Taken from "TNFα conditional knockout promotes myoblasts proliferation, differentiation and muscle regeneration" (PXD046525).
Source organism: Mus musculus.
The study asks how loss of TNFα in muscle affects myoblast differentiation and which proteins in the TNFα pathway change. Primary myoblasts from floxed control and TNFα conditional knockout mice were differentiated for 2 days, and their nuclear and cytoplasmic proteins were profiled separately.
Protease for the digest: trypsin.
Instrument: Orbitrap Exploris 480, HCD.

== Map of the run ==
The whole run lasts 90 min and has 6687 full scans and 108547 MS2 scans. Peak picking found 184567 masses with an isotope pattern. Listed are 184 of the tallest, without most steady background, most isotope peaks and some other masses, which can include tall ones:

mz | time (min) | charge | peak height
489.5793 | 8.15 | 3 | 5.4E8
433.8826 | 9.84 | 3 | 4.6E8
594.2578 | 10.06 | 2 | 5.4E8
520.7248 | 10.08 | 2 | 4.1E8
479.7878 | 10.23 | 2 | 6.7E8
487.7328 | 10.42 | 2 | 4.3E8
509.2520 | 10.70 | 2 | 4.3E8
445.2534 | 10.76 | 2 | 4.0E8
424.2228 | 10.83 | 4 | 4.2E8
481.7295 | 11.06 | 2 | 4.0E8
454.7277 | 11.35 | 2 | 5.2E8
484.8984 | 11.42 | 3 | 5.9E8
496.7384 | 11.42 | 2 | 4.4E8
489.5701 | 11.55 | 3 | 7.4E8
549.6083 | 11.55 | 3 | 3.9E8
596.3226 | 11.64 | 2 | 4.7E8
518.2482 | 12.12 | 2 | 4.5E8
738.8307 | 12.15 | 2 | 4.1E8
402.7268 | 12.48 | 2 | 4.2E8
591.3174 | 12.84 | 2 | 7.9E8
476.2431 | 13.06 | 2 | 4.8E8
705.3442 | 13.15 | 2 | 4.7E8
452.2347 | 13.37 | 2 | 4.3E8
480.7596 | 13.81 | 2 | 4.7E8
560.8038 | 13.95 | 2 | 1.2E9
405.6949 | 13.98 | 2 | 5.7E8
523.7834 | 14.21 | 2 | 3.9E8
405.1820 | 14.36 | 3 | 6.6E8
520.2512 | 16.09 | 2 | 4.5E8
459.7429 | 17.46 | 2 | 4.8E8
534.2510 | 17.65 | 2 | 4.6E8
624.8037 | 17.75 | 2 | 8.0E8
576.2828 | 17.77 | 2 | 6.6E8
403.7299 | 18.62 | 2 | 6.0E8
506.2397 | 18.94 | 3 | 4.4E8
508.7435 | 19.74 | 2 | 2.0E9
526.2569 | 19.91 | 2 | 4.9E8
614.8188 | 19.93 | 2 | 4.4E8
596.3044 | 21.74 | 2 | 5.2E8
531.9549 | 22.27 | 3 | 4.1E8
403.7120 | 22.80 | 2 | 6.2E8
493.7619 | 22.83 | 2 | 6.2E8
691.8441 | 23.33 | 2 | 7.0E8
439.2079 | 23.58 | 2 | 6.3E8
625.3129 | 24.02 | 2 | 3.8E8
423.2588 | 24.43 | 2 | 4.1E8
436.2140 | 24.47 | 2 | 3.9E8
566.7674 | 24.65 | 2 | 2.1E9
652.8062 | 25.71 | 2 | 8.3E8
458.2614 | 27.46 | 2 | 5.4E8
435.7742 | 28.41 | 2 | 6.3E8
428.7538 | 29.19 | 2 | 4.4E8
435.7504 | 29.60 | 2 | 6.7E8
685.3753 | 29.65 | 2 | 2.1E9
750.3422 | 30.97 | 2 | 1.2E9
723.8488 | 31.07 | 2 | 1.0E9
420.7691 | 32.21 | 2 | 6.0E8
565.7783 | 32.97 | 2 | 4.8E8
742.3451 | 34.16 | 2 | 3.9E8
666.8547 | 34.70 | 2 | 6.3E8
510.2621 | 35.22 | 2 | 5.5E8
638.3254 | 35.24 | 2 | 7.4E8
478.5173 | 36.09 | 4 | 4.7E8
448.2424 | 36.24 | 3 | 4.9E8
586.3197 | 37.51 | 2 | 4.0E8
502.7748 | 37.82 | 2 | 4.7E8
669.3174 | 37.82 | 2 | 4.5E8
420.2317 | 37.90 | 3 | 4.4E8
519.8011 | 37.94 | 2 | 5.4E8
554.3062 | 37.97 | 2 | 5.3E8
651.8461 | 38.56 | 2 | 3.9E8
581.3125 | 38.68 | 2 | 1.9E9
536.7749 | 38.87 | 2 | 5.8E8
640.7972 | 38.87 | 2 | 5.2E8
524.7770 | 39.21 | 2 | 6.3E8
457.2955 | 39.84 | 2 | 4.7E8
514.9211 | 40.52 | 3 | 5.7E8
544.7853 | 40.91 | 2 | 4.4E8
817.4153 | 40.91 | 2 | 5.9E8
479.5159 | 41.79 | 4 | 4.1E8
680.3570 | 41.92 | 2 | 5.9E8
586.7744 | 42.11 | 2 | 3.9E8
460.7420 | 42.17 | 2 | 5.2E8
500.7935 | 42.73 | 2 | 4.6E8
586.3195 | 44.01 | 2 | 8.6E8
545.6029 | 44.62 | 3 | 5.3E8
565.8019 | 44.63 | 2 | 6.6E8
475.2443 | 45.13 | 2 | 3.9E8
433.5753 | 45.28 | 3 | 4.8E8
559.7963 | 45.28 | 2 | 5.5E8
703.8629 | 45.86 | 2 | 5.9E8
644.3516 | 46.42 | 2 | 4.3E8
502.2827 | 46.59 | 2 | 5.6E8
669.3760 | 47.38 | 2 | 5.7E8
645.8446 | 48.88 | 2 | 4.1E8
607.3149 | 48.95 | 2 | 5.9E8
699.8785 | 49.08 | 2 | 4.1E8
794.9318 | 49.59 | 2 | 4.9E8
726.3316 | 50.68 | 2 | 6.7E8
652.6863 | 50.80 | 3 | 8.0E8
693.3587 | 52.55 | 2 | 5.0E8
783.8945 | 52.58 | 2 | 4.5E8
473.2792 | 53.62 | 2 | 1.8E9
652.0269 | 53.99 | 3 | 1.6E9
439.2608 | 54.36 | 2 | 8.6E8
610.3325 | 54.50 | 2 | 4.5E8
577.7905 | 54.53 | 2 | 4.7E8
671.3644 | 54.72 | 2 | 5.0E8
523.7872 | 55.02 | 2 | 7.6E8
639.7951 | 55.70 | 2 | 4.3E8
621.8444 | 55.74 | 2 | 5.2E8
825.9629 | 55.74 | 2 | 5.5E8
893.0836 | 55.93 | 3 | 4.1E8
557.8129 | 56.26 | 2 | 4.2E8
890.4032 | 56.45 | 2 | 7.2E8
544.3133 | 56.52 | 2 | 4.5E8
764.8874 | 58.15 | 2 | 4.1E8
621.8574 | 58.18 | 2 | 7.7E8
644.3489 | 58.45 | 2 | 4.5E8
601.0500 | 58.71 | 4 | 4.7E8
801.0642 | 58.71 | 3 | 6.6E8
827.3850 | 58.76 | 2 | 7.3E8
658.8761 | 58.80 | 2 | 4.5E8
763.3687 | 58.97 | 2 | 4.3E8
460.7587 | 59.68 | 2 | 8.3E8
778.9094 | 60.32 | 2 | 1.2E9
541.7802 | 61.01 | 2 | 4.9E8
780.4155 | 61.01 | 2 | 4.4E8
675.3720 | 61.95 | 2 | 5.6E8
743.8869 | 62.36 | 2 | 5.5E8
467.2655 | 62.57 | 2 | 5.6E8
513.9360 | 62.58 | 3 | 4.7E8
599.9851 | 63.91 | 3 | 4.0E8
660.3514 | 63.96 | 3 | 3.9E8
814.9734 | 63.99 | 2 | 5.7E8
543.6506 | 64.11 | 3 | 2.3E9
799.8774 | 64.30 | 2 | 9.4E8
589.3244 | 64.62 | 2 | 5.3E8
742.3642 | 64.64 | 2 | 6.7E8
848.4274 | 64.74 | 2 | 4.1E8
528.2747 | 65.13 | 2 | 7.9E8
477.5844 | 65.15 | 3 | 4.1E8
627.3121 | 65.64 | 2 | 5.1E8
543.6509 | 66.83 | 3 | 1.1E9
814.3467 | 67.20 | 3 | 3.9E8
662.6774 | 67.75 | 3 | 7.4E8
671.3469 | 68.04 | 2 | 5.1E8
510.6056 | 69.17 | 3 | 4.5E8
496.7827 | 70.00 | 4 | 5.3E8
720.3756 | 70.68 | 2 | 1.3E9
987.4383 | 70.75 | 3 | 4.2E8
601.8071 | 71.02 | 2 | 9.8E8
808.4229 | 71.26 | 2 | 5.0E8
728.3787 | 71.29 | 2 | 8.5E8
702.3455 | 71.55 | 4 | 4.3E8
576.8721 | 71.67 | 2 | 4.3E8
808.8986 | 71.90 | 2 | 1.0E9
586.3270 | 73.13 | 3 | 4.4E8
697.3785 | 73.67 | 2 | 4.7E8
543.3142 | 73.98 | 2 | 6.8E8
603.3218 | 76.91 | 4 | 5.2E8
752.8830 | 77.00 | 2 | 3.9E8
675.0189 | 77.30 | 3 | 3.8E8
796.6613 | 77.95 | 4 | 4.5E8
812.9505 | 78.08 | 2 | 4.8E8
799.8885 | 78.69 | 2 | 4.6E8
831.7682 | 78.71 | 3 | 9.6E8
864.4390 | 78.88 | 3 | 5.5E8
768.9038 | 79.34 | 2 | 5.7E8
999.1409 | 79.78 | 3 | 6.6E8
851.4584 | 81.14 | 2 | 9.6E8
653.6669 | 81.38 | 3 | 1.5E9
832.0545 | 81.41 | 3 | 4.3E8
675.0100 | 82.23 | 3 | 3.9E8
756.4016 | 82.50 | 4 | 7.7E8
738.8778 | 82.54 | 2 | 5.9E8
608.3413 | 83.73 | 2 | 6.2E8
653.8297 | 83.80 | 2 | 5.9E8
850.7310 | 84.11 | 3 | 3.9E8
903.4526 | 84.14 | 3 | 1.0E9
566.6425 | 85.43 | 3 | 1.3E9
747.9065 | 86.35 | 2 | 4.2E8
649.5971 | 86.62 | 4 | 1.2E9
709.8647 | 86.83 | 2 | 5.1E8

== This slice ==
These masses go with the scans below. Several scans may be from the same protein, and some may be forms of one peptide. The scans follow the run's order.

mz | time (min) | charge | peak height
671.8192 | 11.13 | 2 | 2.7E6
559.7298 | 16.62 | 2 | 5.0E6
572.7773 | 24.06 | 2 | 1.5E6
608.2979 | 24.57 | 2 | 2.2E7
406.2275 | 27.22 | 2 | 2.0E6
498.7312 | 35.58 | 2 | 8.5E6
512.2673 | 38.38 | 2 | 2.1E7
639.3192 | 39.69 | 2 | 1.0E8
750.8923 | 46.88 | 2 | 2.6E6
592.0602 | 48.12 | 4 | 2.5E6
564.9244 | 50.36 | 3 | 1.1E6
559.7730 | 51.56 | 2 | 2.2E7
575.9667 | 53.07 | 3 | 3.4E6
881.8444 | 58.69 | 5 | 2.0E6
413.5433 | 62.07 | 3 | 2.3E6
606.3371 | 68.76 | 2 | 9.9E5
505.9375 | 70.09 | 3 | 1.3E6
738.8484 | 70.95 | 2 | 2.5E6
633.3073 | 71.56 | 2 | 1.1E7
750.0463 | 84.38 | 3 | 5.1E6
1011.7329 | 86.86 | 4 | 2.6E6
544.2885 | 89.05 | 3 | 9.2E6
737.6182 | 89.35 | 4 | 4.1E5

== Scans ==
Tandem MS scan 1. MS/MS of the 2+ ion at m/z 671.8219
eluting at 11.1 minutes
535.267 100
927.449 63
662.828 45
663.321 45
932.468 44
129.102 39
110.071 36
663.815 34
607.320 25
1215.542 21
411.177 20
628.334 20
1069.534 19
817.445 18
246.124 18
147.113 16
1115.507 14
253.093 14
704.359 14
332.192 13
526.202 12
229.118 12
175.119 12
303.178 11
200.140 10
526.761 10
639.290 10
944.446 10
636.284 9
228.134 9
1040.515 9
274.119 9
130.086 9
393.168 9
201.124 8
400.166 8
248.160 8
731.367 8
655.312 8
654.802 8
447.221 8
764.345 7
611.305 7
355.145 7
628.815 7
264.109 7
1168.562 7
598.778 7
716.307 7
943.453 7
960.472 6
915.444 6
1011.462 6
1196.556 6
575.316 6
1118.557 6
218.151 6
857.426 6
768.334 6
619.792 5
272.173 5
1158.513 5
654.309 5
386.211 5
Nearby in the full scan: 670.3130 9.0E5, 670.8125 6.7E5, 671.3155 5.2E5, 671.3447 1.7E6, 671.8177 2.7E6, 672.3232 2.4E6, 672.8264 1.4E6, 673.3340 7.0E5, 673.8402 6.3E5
Hits:
  SWHDIEKDNAK (prob. 99%)
Protein: Protein transport protein Sec23A (Sec23a, Q01405)
Annotated peaks: 110.071 H immonium, 129.102 y1-H2O, 130.086 y1-NH3, 147.113 y1, 200.140 y2-H2O, 201.124 y2-NH3, 218.151 y2, 229.118 int DI, 246.124 a2, 253.093 int HD, 274.119 b2, 332.192 y3, 393.168 b3-H2O, 411.177 b3, 447.221 y4, 526.202 b4, 526.761 y9-NH3++, 535.267 y9++, 575.316 y5, 598.778 b10++, 619.792 y10-NH3++, 639.290 b5, 662.828 prec-H2O++, 704.359 y6, 768.334 b6, 817.445 y7, 915.444 y8-NH3, 932.468 y8, 1011.462 b8, 1069.534 y9

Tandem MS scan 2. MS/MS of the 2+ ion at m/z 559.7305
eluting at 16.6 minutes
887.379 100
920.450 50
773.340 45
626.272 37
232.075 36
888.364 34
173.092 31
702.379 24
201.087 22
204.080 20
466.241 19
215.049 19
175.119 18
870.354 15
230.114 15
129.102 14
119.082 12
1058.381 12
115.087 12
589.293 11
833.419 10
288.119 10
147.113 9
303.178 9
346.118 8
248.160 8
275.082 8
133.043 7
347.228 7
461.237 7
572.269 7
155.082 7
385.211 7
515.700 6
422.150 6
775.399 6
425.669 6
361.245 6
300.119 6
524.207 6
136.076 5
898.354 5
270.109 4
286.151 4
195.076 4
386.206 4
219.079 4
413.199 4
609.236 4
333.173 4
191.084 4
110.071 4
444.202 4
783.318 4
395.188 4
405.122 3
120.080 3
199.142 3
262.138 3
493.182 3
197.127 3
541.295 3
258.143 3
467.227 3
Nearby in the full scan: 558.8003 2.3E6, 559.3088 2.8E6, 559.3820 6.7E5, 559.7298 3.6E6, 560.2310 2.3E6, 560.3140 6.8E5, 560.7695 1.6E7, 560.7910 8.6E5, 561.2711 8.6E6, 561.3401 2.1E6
Hits:
  AC[Carbamidomethyl]NFC[Carbamidomethyl]YQR (prob. 99%)
Protein: Protein transport protein Sec23A (Sec23a, Q01405)
Annotated peaks: 120.080 F immonium, 133.043 C(cam) immonium, 136.076 Y immonium, 175.119 y1, 204.080 a2, 232.075 b2, 275.082 int C[Carbamidomethyl]N, 286.151 y2-NH3, 303.178 y2, 346.118 b3, 422.150 int C[Carbamidomethyl]NF, 466.241 y3, 493.182 b4, 515.700 y7-NH3++, 524.207 y7++, 626.272 y4, 773.340 y5, 870.354 y6-NH3, 887.379 y6

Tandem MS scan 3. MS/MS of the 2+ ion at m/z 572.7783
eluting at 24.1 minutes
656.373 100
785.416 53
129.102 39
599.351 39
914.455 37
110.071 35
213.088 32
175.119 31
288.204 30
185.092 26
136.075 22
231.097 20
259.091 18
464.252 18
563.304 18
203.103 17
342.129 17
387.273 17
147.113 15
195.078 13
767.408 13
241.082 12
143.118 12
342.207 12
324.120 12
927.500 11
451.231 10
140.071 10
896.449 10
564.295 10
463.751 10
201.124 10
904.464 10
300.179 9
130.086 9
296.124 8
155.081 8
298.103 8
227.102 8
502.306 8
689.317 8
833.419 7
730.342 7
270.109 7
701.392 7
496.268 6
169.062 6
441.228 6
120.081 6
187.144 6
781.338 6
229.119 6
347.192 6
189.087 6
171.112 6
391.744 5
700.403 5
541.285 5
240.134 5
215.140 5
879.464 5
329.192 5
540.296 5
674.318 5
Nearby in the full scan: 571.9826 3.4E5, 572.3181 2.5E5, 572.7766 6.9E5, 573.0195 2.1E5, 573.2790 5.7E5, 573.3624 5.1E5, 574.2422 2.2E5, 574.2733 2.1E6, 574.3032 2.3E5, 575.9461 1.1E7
Hits:
  ETEEGPDVLR (prob. 99%)
Protein: Protein transport protein Sec23A (Sec23a, Q01405)
Annotated peaks: 155.081 int GP, 175.119 y1, 203.103 a2, 213.088 b2-H2O, 231.097 b2, 241.082 int EE-H2O, 259.091 int EE, 270.109 int GPD, 288.204 y2, 300.179 y5++, 342.129 b3-H2O, 387.273 y3, 599.351 y5, 656.373 y6, 767.408 y7-H2O, 785.416 y7, 896.449 y8-H2O, 914.455 y8

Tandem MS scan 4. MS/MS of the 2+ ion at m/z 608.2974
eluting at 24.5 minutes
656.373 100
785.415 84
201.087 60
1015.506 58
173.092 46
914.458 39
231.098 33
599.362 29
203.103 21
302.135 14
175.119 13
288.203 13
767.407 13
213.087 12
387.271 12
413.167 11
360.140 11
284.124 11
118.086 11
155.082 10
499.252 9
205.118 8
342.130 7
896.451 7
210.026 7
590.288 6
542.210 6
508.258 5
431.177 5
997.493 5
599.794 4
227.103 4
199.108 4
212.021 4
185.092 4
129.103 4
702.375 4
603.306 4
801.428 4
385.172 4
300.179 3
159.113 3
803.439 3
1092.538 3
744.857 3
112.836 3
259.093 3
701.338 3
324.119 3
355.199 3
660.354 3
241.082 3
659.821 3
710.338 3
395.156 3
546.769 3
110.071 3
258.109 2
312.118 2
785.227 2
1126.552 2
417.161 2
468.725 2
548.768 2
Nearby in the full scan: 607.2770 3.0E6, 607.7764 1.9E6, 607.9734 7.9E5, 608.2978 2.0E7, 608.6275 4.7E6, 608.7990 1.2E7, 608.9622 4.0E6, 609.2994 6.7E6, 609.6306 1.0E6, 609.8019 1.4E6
Compared with scan 3, this peptide measures about 71.04 Da heavier. Shared peaks include scan 3's y1, y2, y3, y5++, y6, y7 and y8. Moved by the same mass: that scan's b2 to 302.135 (b3 here).
Hits:
  AETEEGPDVLR (prob. 99%)
Protein: Protein transport protein Sec23A (Sec23a, Q01405)
Annotated peaks: 155.082 int GP, 173.092 a2, 175.119 y1, 185.092 int PD-CO, 201.087 b2, 203.103 int ET-CO, 213.087 int PD, 231.098 int ET, 241.082 int EE-H2O, 259.093 int EE, 284.124 b3-H2O, 288.203 y2, 300.179 y5++, 302.135 b3, 342.130 int ETE-H2O, 360.140 int ETE, 387.271 y3, 413.167 b4-H2O, 417.161 int TEEG, 431.177 b4, 499.252 y9-H2O++, 508.258 y9++, 542.210 b5-H2O, 656.373 y6, 767.407 y7-H2O, 785.415 y7, 896.451 y8-H2O, 914.458 y8, 997.493 y9-H2O, 1015.506 y9

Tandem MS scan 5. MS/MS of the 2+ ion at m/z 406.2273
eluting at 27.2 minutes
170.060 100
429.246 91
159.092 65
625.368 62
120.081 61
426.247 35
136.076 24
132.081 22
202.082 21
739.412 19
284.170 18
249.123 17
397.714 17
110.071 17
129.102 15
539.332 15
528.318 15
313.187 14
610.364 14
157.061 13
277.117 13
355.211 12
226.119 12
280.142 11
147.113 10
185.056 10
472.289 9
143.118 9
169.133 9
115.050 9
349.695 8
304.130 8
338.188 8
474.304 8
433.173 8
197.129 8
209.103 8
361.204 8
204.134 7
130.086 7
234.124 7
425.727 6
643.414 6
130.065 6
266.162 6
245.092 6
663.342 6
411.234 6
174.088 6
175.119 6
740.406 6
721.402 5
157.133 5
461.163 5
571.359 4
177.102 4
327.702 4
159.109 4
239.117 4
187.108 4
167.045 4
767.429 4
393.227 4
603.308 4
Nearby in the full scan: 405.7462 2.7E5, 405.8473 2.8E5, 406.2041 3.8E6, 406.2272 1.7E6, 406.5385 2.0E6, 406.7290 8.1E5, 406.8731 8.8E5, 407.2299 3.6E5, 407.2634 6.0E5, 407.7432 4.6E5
Hits:
  WPVPQGK (prob. 98%)
Protein: Protein transport protein Sec23A (Sec23a, Q01405)
Annotated peaks: 129.102 y1-H2O, 130.086 y1-NH3, 147.113 y1, 159.092 W immonium, 187.108 y2-NH3, 204.134 y2, 313.187 y6++, 355.211 a3, 397.714 prec-NH3++, 411.234 y4-H2O, 429.246 y4, 528.318 y5, 625.368 y6

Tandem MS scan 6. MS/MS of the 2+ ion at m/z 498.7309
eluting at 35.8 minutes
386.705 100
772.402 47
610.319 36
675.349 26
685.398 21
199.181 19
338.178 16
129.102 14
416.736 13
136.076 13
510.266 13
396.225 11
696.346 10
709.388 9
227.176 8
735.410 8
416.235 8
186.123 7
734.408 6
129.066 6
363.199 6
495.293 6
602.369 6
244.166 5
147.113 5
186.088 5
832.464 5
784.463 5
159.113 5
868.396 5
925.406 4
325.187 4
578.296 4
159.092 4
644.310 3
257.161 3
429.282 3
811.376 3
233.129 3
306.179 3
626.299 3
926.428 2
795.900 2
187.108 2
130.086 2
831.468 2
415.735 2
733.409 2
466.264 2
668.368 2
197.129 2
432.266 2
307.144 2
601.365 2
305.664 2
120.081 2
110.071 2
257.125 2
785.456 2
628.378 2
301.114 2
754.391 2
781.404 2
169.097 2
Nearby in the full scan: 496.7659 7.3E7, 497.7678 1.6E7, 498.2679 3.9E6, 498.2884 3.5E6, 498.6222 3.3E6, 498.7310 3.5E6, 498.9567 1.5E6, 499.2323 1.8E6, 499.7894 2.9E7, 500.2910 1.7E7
Hits: no peptide assigned

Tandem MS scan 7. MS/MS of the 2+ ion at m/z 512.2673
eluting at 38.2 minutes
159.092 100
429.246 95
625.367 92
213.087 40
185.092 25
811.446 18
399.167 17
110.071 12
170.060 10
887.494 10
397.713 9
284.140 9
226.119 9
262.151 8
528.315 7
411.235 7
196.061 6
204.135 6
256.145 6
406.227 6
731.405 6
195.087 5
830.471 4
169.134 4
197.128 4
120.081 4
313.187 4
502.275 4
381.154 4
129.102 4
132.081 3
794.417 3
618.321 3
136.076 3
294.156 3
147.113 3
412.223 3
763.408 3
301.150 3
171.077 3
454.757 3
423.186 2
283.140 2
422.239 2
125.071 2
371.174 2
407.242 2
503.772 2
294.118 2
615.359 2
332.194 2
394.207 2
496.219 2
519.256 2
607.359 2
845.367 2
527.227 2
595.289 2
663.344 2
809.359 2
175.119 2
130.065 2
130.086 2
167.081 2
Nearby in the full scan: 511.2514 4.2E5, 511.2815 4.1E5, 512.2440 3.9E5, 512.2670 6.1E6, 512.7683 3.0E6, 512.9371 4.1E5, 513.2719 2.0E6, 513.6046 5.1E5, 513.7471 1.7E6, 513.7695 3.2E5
Relative to scan 5, this peptide measures about 212.08 Da heavier. The peaks in common include that scan's y1, y2, y4, y5, y6 and y6++.
Hits:
  DPWPVPQGK (prob. 99%)
Protein: Protein transport protein Sec23A (Sec23a, Q01405)
Annotated peaks: 129.102 y1-H2O, 130.086 y1-NH3, 147.113 y1, 159.092 W immonium, 169.134 int PV-CO, 185.092 a2, 197.128 int PV, 204.135 y2, 213.087 b2, 226.119 int PQ, 256.145 y5-NH3++, 283.140 int PQG, 284.140 int PW, 313.187 y6++, 332.194 y3, 371.174 a3, 381.154 b3-H2O, 397.713 y7-NH3++, 399.167 b3, 406.227 y7++, 411.235 y4-H2O, 412.223 y4-NH3, 422.239 int PVPQ, 429.246 y4, 454.757 y8++, 496.219 b4, 528.315 y5, 595.289 b5, 625.367 y6, 794.417 y7-NH3, 811.446 y7

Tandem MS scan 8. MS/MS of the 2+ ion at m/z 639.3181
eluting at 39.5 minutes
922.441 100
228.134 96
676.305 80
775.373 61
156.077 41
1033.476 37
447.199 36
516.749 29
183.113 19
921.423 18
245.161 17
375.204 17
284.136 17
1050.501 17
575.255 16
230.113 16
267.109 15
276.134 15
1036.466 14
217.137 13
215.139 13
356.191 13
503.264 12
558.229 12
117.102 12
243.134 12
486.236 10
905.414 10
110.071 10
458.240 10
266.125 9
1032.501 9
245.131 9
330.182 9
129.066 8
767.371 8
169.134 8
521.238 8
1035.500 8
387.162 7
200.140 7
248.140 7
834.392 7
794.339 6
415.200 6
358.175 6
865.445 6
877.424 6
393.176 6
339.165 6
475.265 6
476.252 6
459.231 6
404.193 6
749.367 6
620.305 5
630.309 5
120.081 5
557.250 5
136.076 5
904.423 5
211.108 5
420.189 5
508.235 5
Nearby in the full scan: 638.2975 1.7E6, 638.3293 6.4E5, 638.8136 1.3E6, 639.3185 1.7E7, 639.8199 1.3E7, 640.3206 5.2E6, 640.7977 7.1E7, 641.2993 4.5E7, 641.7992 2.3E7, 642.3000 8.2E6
Hits:
  GAVQFVTQYQH (prob. 99%)
Protein: Protein transport protein Sec23A (Sec23a, Q01405)
Annotated peaks: 110.071 H immonium, 120.081 F immonium, 129.066 b2, 136.076 Y immonium, 156.077 y1, 200.140 a3, 228.134 b3, 230.113 int TQ, 248.140 int QF-CO, 266.125 y2-H2O, 267.109 y2-NH3, 276.134 int QF, 284.136 y2, 339.165 b4-NH3, 356.191 b4, 375.204 int VQF, 393.176 int TQY, 420.189 int QYQ, 447.199 y3, 475.265 a5, 476.252 int QFVT, 486.236 b5-NH3, 503.264 b5, 516.749 y8-H2O++, 521.238 int TQYQ, 557.250 y4-H2O, 558.229 y4-NH3, 575.255 y4, 630.309 prec-H2O++, 676.305 y5, 775.373 y6, 904.423 y7-H2O, 905.414 y7-NH3, 922.441 y7, 1033.476 y8-NH3, 1050.501 y8

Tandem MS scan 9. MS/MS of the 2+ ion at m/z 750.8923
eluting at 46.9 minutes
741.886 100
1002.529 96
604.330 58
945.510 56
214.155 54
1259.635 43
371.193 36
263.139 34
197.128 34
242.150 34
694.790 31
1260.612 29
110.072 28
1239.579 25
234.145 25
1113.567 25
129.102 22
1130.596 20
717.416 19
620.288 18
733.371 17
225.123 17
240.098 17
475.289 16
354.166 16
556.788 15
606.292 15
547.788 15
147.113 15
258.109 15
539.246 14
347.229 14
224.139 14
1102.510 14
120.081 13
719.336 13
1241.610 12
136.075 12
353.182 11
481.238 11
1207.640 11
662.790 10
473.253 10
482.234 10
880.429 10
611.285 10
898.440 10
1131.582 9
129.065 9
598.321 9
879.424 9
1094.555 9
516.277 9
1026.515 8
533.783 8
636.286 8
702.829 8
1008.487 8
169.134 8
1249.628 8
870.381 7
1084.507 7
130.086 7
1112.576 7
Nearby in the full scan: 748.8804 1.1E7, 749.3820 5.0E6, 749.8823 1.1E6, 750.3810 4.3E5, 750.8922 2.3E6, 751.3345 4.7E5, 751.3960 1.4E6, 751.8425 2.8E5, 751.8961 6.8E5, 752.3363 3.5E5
Hits:
  QLEQGPMIEQLSK (prob. 99%)
Protein: Large ribosomal subunit protein mL42 (Mrpl42, Q9CPV3)
Annotated peaks: 129.102 y1-H2O, 130.086 y1-NH3, 147.113 y1, 214.155 a2, 224.139 b2-H2O, 225.123 b2-NH3, 234.145 y2, 240.098 int EQ-H2O, 242.150 b2, 258.109 int EQ, 347.229 y3, 353.182 b3-H2O, 354.166 b3-NH3, 371.193 b3, 473.253 y8++, 475.289 y4, 481.238 b4-H2O, 539.246 b5-NH3, 556.788 y10-H2O++, 604.330 y5, 717.416 y6, 741.886 prec-H2O++, 880.429 b8-NH3, 945.510 y8, 1002.529 y9, 1008.487 b9-H2O, 1112.576 y10-H2O, 1113.567 y10-NH3, 1130.596 y10, 1241.610 y11-H2O, 1249.628 b11-H2O, 1259.635 y11

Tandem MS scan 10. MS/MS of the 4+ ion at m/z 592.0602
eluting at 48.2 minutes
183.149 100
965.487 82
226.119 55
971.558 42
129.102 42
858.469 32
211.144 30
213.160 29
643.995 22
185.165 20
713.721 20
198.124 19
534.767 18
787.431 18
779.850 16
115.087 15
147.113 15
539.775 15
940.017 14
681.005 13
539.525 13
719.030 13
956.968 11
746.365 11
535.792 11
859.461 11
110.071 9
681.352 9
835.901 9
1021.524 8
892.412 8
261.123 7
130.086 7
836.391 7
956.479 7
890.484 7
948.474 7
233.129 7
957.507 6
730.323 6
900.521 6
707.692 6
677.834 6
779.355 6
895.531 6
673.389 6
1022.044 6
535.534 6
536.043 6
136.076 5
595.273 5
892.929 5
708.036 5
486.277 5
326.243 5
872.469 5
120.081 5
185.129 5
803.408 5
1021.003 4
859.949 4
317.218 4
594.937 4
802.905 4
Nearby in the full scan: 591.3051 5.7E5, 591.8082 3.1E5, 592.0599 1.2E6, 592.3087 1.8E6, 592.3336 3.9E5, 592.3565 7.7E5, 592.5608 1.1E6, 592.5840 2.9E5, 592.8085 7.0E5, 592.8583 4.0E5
Hits:
  PIPQPDLLHNNEETHEQILK (prob. 90%)
Protein: Large ribosomal subunit protein mL42 (Mrpl42, Q9CPV3)
Annotated peaks: 110.071 H immonium, 129.102 y1-H2O, 130.086 y1-NH3, 147.113 y1, 183.149 a2, 211.144 b2, 539.525 y18++++, 539.775 y18++++ isotope, 643.995 y16+++, 677.834 y11++, 719.030 y18+++, 746.365 y12++, 802.905 y13++, 803.408 y13++ isotope, 956.479 y16-H2O++, 956.968 y16-NH3++, 965.487 y16++, 1021.003 y17-NH3++

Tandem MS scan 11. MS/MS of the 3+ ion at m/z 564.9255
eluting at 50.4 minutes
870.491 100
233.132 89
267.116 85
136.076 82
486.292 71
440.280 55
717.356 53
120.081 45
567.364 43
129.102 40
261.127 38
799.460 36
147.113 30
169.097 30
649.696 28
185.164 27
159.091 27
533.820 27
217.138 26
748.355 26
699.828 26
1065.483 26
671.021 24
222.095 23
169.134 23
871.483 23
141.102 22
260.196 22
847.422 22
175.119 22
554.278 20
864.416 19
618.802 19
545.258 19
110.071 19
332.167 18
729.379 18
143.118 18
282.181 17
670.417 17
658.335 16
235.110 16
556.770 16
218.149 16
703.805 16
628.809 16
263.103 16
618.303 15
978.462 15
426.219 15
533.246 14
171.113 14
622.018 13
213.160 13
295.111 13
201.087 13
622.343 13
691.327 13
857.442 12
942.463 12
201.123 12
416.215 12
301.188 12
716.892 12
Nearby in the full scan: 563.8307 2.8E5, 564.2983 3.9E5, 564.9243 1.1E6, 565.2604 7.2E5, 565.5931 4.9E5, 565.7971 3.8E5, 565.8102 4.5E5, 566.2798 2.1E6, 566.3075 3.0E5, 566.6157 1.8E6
Hits:
  MYYGLSNFYQNHR (prob. 98%)
Protein: Cell cycle control protein 50A (Tmem30a, Q8VEK0)
Annotated peaks: 110.071 H immonium, 120.081 F immonium, 136.076 Y immonium, 175.119 y1, 267.116 a2, 295.111 b2, 426.219 y3, 533.246 y8++, 554.278 y4, 618.303 y10++, 618.802 y10++ isotope, 691.327 y11-NH3++, 699.828 y11++, 864.416 y6, 978.462 y7, 1065.483 y8

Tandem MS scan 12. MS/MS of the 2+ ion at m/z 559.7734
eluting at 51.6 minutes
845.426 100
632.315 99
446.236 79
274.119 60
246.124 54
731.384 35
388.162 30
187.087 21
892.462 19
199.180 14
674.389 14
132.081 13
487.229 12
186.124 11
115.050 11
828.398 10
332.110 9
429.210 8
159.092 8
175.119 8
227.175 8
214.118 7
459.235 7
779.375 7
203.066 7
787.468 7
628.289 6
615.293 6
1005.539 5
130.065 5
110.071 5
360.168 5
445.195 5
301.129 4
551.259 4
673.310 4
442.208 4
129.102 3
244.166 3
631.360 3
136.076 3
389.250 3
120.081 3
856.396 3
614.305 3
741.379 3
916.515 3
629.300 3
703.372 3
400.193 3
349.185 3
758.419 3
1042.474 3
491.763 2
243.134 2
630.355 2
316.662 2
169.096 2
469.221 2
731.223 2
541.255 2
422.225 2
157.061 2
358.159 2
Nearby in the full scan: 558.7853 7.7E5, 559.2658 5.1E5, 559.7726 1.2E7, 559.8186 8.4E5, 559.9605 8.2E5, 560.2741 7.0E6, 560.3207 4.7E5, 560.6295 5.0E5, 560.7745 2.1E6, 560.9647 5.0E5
Hits:
  SWNVWPSSR (prob. 99%)
Protein: Protein transport protein Sec23A (Sec23a, Q01405) (or a close relative)
Annotated peaks: 159.092 W immonium, 175.119 y1, 186.124 int NV-CO, 214.118 int NV, 246.124 a2, 274.119 b2, 301.129 int WN, 316.662 y5++, 349.185 y3, 360.168 a3, 388.162 b3, 429.210 y4-NH3, 446.236 y4, 459.235 a4, 469.221 b4-H2O, 487.229 b4, 551.259 prec-NH3++, 614.305 y5-H2O, 615.293 y5-NH3, 632.315 y5, 673.310 b5, 731.384 y6, 828.398 y7-NH3, 845.426 y7

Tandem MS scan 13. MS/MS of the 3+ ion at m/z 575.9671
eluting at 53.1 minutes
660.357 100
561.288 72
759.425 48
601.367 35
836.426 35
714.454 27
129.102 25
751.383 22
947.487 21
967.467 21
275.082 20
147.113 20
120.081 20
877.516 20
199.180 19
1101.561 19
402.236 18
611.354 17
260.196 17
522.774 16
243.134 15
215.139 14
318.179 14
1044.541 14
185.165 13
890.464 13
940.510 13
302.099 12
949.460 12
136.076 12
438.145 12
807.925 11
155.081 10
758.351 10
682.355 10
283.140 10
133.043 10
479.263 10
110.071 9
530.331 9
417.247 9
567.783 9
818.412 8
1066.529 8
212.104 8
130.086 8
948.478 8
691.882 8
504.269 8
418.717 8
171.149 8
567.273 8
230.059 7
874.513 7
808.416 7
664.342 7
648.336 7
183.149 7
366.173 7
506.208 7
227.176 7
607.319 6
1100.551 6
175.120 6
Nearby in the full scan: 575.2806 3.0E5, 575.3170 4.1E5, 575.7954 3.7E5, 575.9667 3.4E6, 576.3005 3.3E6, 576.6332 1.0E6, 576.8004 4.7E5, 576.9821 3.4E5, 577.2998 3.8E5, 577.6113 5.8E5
Hits:
  IGGPATQGPGMVVGDELK (prob. 99%)
Protein: Protein transport protein Sec23A (Sec23a, Q01405)
Annotated peaks: 129.102 y1-H2O, 130.086 y1-NH3, 147.113 y1, 155.081 int GP, 212.104 int GGP, 215.139 int EL-CO, 243.134 int EL, 260.196 y2, 283.140 int QGP, 302.099 int GDE, 479.263 b6-H2O, 504.269 y4, 522.774 y10++, 561.288 y5, 607.319 b7-H2O, 660.357 y6, 664.342 b8-H2O, 682.355 b8, 759.425 y7, 818.412 b10-H2O, 836.426 b10, 890.464 y8, 947.487 y9, 949.460 b11-H2O, 967.467 b11, 1044.541 y10, 1066.529 b12, 1101.561 y11

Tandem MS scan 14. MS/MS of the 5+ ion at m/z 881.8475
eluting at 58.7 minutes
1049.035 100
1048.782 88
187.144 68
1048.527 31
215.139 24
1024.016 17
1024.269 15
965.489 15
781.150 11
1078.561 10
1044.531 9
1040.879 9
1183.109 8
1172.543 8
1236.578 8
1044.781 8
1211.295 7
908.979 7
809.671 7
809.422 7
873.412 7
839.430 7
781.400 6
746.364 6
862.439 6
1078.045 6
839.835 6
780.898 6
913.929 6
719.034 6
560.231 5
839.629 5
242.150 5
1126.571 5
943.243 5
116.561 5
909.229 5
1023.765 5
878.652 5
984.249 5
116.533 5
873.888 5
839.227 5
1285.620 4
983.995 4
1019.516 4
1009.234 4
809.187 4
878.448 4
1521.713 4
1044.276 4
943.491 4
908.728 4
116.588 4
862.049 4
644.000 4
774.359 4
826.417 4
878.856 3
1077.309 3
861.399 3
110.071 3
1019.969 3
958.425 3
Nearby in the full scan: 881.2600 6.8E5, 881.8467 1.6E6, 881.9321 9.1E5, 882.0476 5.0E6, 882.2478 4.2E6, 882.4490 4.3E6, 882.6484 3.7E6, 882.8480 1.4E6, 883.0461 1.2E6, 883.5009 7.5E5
Against scan 10, this peptide measures about 2039.99 Da heavier. The peaks in common include scan 10's y12++, y16++, y16+++ and y18+++.
Hits:
  TIVC[Carbamidomethyl]YHPSVDIPYEHTKPIPQPDLLHNNEETHEQILK (prob. 90%)
Protein: Large ribosomal subunit protein mL42 (Mrpl42, Q9CPV3)
Annotated peaks: 110.071 H immonium, 187.144 y3++, 215.139 b2, 560.231 int VC[Carbamidomethyl]YH, 644.000 y16+++, 719.034 y18+++, 746.364 y12++, 774.359 b6, 878.448 prec-NH3^5, 878.652 prec-NH3^5 isotope, 878.856 prec-NH3^5 2nd isotope, 965.489 y16++, 1040.879 y26+++, 1078.045 y18++, 1078.561 y27+++, 1126.571 y9, 1172.543 b10, 1183.109 y20++, 1211.295 y31+++, 1285.620 b11

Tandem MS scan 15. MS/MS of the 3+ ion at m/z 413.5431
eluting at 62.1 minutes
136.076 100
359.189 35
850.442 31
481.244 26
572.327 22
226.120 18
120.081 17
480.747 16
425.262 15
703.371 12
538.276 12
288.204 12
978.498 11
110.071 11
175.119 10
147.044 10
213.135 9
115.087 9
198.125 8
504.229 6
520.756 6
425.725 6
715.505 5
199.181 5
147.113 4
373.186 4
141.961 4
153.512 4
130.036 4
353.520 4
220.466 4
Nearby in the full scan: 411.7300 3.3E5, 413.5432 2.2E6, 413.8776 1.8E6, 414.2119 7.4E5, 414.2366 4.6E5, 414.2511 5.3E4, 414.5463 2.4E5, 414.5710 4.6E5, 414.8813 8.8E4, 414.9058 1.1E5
Hits:
  YPQFMFHLR (prob. 99%)
Protein: Protein transport protein Sec23A (Sec23a, Q01405) (or a close relative)
Annotated peaks: 110.071 H immonium, 120.081 F immonium, 136.076 Y immonium, 175.119 y1, 198.125 int PQ-CO, 213.135 y3++, 226.120 int PQ, 288.204 y2, 359.189 y8+++, 373.186 int PQF, 425.262 y3, 425.725 y6++, 481.244 y7-NH3++, 504.229 int PQFM, 538.276 y8++, 572.327 y4, 703.371 y5, 850.442 y6, 978.498 y7

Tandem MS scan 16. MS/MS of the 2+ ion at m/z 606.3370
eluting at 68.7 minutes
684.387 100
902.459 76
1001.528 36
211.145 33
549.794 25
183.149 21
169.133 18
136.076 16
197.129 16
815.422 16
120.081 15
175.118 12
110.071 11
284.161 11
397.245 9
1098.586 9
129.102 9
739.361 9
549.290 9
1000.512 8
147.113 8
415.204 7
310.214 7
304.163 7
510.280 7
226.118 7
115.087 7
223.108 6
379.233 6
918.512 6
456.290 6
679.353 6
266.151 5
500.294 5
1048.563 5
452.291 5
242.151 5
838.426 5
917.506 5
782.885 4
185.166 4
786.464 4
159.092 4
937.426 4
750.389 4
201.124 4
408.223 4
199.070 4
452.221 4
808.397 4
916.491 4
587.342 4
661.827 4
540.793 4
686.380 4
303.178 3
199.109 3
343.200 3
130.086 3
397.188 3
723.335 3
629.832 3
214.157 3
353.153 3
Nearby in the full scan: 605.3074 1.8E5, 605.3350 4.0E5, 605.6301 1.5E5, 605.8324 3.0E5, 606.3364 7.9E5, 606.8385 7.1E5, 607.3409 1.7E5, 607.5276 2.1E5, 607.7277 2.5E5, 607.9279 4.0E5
Hits:
  LPVSMPMPIAR (prob. 99%)
Protein: Mitogen-activated protein kinase kinase kinase 4 (Map3k4, O08648)
Annotated peaks: 169.133 int PV-CO, 175.118 y1, 183.149 a2, 197.129 int PV, 211.145 b2, 266.151 int PVS-H2O, 284.161 int PVS, 310.214 b3, 379.233 b4-H2O, 397.245 b4, 408.223 y7++, 415.204 int PVSM, 456.290 y4, 510.280 b5-H2O, 540.793 y10-H2O++, 549.794 y10++, 587.342 y5, 684.387 y6, 815.422 y7, 902.459 y8, 1001.528 y9, 1098.586 y10

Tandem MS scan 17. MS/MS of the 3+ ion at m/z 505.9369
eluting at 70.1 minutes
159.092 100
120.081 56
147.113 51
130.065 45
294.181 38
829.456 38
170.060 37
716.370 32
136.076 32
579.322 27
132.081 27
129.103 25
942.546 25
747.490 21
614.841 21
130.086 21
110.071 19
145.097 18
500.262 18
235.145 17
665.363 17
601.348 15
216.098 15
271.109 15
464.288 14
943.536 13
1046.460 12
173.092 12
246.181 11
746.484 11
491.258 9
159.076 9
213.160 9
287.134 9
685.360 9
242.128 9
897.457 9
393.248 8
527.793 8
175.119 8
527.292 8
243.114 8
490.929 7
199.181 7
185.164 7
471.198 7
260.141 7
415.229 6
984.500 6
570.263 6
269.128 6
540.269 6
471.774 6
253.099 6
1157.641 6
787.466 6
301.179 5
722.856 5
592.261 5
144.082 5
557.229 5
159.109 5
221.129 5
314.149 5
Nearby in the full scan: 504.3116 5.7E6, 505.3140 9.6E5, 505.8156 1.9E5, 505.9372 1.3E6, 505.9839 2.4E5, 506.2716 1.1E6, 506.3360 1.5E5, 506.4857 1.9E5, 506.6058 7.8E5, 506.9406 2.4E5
Hits:
  WTASQLLDHAFVK (prob. 99%)
Protein: Mitogen-activated protein kinase kinase kinase 4 (Map3k4, O08648)
Annotated peaks: 110.071 H immonium, 120.081 F immonium, 129.103 y1-H2O, 130.086 y1-NH3, 145.097 int TA-CO, 147.113 y1, 159.076 int AS, 159.092 W immonium, 173.092 int TA, 216.098 int SQ, 246.181 y2, 260.141 a2, 269.128 int ASQ-H2O, 287.134 int ASQ, 301.179 y5++, 393.248 y3, 415.229 y7++, 464.288 y4, 471.198 int DHAF, 471.774 y8++, 500.262 prec-NH3+++, 527.292 y9-NH3++, 527.793 y9-NH3++ isotope, 557.229 b5-NH3, 579.322 y10++, 601.348 y5, 614.841 y11++, 665.363 y12++, 685.360 b12++, 716.370 y6, 829.456 y7, 897.457 b8-H2O, 942.546 y8, 1157.641 y10

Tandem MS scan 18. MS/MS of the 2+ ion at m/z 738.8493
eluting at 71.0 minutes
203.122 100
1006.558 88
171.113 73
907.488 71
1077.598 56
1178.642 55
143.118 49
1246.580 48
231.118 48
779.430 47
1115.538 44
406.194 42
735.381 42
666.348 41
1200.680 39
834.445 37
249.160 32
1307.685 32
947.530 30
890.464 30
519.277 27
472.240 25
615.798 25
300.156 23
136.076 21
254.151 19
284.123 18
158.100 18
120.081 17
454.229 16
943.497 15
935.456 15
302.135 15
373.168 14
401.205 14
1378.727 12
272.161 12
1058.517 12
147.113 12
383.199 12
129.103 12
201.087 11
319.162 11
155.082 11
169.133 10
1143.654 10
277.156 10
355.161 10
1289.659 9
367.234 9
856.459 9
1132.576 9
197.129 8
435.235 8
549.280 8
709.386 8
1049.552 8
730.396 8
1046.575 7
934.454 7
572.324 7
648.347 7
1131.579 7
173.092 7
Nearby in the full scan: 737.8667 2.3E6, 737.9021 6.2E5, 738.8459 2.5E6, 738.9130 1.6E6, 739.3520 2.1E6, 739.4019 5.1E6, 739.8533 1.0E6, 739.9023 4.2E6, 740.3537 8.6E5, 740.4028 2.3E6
Hits:
  MVMGDSFNTSLFK (prob. 99%)
Protein: Protein transport protein Sec23A (Sec23a, Q01405) (or a close relative)
Annotated peaks: 120.081 F immonium, 129.103 y1-H2O, 147.113 y1, 203.122 a2, 231.118 b2, 277.156 y2-NH3, 472.240 y8++, 709.386 y6, 856.459 y7, 943.497 y8, 1058.517 y9, 1115.538 y10, 1246.580 y11

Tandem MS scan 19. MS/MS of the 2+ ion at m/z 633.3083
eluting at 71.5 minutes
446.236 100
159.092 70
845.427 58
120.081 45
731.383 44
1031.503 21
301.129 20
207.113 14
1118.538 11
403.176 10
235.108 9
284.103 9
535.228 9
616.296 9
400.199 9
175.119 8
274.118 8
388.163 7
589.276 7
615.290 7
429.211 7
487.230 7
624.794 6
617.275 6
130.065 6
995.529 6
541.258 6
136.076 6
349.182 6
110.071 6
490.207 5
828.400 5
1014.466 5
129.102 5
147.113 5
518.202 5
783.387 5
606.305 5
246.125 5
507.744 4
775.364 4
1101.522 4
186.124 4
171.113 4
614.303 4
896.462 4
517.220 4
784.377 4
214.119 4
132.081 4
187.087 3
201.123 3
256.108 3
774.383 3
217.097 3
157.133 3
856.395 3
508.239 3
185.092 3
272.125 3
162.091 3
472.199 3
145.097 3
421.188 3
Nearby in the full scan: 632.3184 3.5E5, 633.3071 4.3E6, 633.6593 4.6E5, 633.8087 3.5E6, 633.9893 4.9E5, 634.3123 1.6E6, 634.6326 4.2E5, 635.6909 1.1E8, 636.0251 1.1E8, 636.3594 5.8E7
Compared with scan 12, this peptide measures about 147.07 Da heavier. Shared peaks include that scan's y1, y3, y4, y6 and y7. Moved by the same mass: scan 12's b2 to 421.188 (b3 here), b3 to 535.228 (b4 here).
Hits:
  FSWNVWPSSR (prob. 99%)
Protein: Protein transport protein Sec23A (Sec23a, Q01405) (or a close relative)
Annotated peaks: 120.081 F immonium, 159.092 W immonium, 175.119 y1, 185.092 int PS, 186.124 int NV-CO, 207.113 a2, 214.119 int NV, 217.097 b2-H2O, 235.108 b2, 246.125 int SW-CO, 256.108 int SW-H2O, 272.125 int PSS, 274.118 int SW, 301.129 int WN, 349.182 y3, 388.163 int SWN, 400.199 int WNV, 403.176 b3-H2O, 421.188 b3, 429.211 y4-NH3, 446.236 y4, 487.230 int SWNV, 507.744 y8-NH3++, 517.220 b4-H2O, 518.202 b4-NH3, 535.228 b4, 614.303 y5-H2O, 615.290 y5-NH3, 617.275 b5-NH3, 624.794 prec-NH3++, 731.383 y6, 828.400 y7-NH3, 845.427 y7, 1031.503 y8, 1101.522 y9-NH3, 1118.538 y9

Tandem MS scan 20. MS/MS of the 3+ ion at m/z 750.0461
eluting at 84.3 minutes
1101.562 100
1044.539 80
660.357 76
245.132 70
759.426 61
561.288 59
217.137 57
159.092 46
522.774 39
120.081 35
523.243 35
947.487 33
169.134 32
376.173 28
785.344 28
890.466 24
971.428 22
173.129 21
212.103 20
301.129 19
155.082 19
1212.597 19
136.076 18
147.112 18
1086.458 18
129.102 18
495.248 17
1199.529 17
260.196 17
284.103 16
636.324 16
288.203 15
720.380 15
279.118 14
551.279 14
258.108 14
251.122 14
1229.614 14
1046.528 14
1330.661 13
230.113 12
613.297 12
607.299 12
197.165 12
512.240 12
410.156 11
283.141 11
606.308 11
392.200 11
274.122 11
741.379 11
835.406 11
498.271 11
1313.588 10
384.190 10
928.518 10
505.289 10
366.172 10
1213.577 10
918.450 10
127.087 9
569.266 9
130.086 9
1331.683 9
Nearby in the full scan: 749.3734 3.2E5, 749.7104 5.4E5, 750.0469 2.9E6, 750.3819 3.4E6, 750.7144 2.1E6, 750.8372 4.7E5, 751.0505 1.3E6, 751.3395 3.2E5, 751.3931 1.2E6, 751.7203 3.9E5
Relative to scan 13, the neutral mass is about 522.24 Da heavier. The peaks in common include scan 13's y5, y6, y7, y8, y9, y10, y10++ and y11.
Hits:
  IMMFIGGPATQGPGMVVGDELK (prob. 99%)
Protein: Protein transport protein Sec23A (Sec23a, Q01405)
Annotated peaks: 120.081 F immonium, 127.087 int GP-CO, 129.102 y1-H2O, 130.086 y1-NH3, 147.112 y1, 155.082 int GP, 212.103 int GGP, 217.137 a2, 230.113 int TQ, 245.132 b2, 251.122 int MF-CO, 260.196 y2, 279.118 int MF, 283.141 int QGP, 376.173 b3, 384.190 int TQGP, 392.200 int MFI, 410.156 int MMF, 495.248 a4, 522.774 y10++, 523.243 b4, 551.279 y11++, 561.288 y5, 606.308 y12-H2O++, 636.324 b5, 660.357 y6, 759.426 y7, 890.466 y8, 918.450 b9, 947.487 y9, 1044.539 y10, 1101.562 y11, 1212.597 y12-NH3, 1229.614 y12, 1330.661 y13

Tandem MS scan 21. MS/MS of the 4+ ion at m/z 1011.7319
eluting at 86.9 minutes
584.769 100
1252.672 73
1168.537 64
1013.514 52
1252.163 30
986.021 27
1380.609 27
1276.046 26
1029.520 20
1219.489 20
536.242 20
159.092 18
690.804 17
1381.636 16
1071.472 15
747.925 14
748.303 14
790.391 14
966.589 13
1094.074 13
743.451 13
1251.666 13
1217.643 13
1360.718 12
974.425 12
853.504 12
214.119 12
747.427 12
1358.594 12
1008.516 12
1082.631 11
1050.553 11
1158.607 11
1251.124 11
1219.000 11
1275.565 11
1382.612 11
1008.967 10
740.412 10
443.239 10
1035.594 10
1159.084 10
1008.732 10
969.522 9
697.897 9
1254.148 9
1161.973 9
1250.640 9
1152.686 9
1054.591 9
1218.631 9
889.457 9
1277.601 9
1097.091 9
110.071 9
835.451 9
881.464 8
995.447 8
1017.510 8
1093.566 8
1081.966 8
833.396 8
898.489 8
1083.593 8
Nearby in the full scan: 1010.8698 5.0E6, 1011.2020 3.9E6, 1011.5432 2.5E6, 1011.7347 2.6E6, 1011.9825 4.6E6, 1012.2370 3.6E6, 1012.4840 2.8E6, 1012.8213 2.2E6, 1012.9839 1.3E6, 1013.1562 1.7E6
Hits:
  VNPSQTHN[Deamidated]NMYAWGQESGAPILTDDVSLQVFMDHLK (prob. 40%)
  VNPSQTHNN[Deamidated]MYAWGQESGAPILTDDVSLQVFMDHLK (prob. 40%)
The site of the modification is ambiguous.
Protein: Protein transport protein Sec23A (Sec23a, Q01405), if the peptide is right
Annotated peaks (top candidate): 110.071 H immonium, 159.092 W immonium, 214.119 b2, 790.391 y6, 889.457 y7, 986.021 y17++, 1017.510 y8, 1093.566 y20++, 1094.074 y20++ isotope, 1217.643 y10, 1250.640 y23++, 1277.601 y34+++, 1358.594 b12

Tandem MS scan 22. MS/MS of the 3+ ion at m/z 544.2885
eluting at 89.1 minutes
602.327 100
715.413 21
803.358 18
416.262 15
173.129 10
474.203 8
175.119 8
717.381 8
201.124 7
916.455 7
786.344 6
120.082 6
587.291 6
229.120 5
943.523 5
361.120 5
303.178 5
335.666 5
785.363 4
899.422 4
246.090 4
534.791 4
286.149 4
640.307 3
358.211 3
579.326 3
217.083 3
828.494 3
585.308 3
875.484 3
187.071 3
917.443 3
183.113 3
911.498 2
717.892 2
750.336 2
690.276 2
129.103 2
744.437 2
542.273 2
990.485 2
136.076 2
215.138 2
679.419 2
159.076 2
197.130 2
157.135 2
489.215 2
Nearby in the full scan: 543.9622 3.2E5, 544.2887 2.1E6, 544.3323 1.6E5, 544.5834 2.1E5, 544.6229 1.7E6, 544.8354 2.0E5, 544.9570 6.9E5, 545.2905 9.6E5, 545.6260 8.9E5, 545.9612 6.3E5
Hits:
  IDMNLTDLLGELQR (prob. 99%)
Protein: Protein transport protein Sec23A (Sec23a, Q01405) (or a close relative)
Annotated peaks: 159.076 int GE-CO, 175.119 y1, 187.071 int GE, 197.130 int LT-H2O, 201.124 a2, 215.138 int LT, 217.083 int TD, 229.120 b2, 246.090 int MN, 286.149 y2-NH3, 303.178 y2, 358.211 y6++, 361.120 int DMN, 416.262 y3, 474.203 b4, 579.326 y10++, 585.308 y5-NH3, 587.291 b5, 602.327 y5, 715.413 y6, 785.363 b7-H2O, 786.344 b7-NH3, 803.358 b7, 828.494 y7, 899.422 b8-NH3, 916.455 b8, 943.523 y8

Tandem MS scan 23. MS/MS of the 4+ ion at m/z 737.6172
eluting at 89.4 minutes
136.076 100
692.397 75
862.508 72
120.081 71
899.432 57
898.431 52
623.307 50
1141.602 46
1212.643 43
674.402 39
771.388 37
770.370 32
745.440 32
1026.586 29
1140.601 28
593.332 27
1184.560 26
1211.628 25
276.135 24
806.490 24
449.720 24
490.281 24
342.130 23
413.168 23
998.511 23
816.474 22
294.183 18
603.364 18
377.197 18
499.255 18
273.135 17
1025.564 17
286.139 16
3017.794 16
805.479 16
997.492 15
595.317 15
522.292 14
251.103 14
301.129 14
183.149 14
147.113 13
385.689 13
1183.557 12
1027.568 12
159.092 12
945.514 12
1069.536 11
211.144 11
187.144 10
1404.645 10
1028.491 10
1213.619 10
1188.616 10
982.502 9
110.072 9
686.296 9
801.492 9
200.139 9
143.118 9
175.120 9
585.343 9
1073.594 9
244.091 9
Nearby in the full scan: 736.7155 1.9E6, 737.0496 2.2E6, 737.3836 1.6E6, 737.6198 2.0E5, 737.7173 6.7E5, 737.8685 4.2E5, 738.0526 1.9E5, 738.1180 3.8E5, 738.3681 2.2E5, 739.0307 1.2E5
Hits:
  NWADAQTQIQNIAASFDQEAAAILMAR (prob. 99%)
Protein: Protein transport protein Sec23A (Sec23a, Q01405)
Annotated peaks: 120.081 F immonium, 159.092 W immonium, 175.120 y1, 273.135 a2, 301.129 b2, 377.197 y3, 490.281 y4, 603.364 y5, 674.402 y6, 686.296 b6, 745.440 y7, 816.474 y8, 945.514 y9, 1028.491 b9, 1073.594 y10, 1188.616 y11
Looks chimeric with: DPEAPIFQVADYGIVADLFK [z=3] - 147.113 y1, 294.183 y2, 342.130 b3, 413.168 b4, 522.292 y4, 593.332 y5, 623.307 b6, 692.397 y6, 770.370 b7, 805.479 y7, 862.508 y8, 898.431 b8, 1025.564 y9, 1140.601 y10, 1211.628 y11

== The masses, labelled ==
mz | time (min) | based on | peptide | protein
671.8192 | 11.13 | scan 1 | SWHDIEKDNAK | Sec23a
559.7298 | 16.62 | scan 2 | AC[Carbamidomethyl]NFC[Carbamidomethyl]YQR | Sec23a
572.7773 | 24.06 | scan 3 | ETEEGPDVLR | Sec23a
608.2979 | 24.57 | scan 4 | AETEEGPDVLR | Sec23a
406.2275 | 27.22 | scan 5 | WPVPQGK | Sec23a
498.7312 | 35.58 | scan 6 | unknown | -
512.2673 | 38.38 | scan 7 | DPWPVPQGK | Sec23a
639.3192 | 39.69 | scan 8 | GAVQFVTQYQH | Sec23a
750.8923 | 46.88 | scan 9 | QLEQGPMIEQLSK | Mrpl42
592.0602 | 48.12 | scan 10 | PIPQPDLLHNNEETHEQILK | Mrpl42
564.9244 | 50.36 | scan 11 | MYYGLSNFYQNHR | Tmem30a
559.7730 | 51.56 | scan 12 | SWNVWPSSR | Sec23a (or a close relative)
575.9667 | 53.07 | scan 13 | IGGPATQGPGMVVGDELK | Sec23a
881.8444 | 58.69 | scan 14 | TIVC[Carbamidomethyl]YHPSVDIPYEHTKPIPQPDLLHNNEETHEQILK | Mrpl42
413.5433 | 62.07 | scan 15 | YPQFMFHLR | Sec23a (or a close relative)
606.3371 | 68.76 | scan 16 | LPVSMPMPIAR | Map3k4
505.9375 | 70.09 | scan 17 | WTASQLLDHAFVK | Map3k4
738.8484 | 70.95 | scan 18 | MVMGDSFNTSLFK | Sec23a (or a close relative)
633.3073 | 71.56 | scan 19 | FSWNVWPSSR | Sec23a (or a close relative)
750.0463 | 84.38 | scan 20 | IMMFIGGPATQGPGMVVGDELK | Sec23a
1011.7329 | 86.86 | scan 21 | VNPSQTHN[Deamidated]NMYAWGQESGAPILTDDVSLQVFMDHLK (only a guess) | Sec23a, if the peptide is right
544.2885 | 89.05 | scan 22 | IDMNLTDLLGELQR | Sec23a (or a close relative)
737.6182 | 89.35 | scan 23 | NWADAQTQIQNIAASFDQEAAAILMAR | Sec23a

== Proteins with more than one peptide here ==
- Scans 1, 2, 3, 4, 5, 7, 8, 12, 13, 15, 18, 19, 20, 22 and 23: 15 peptides of Protein transport protein Sec23A (Sec23a, Q01405). These scans cover residues 19-28, 84-91, 236-258, 286-307, 312-322, 371-383, 477-487, 502-528, 534-544 and 577-585 of its 765 residues. 5 of the peptides could also come from a close relative. Scan 21 may belong here too.
- Scans 9, 10 and 14: 3 peptides of Large ribosomal subunit protein mL42 (Mrpl42, Q9CPV3). These scans cover residues 56-92 and 102-114 of its 142 residues.
- Scans 16 and 17: 2 peptides of Mitogen-activated protein kinase kinase kinase 4 (Map3k4, O08648). These scans cover residues 191-201 and 1579-1591 of its 1597 residues.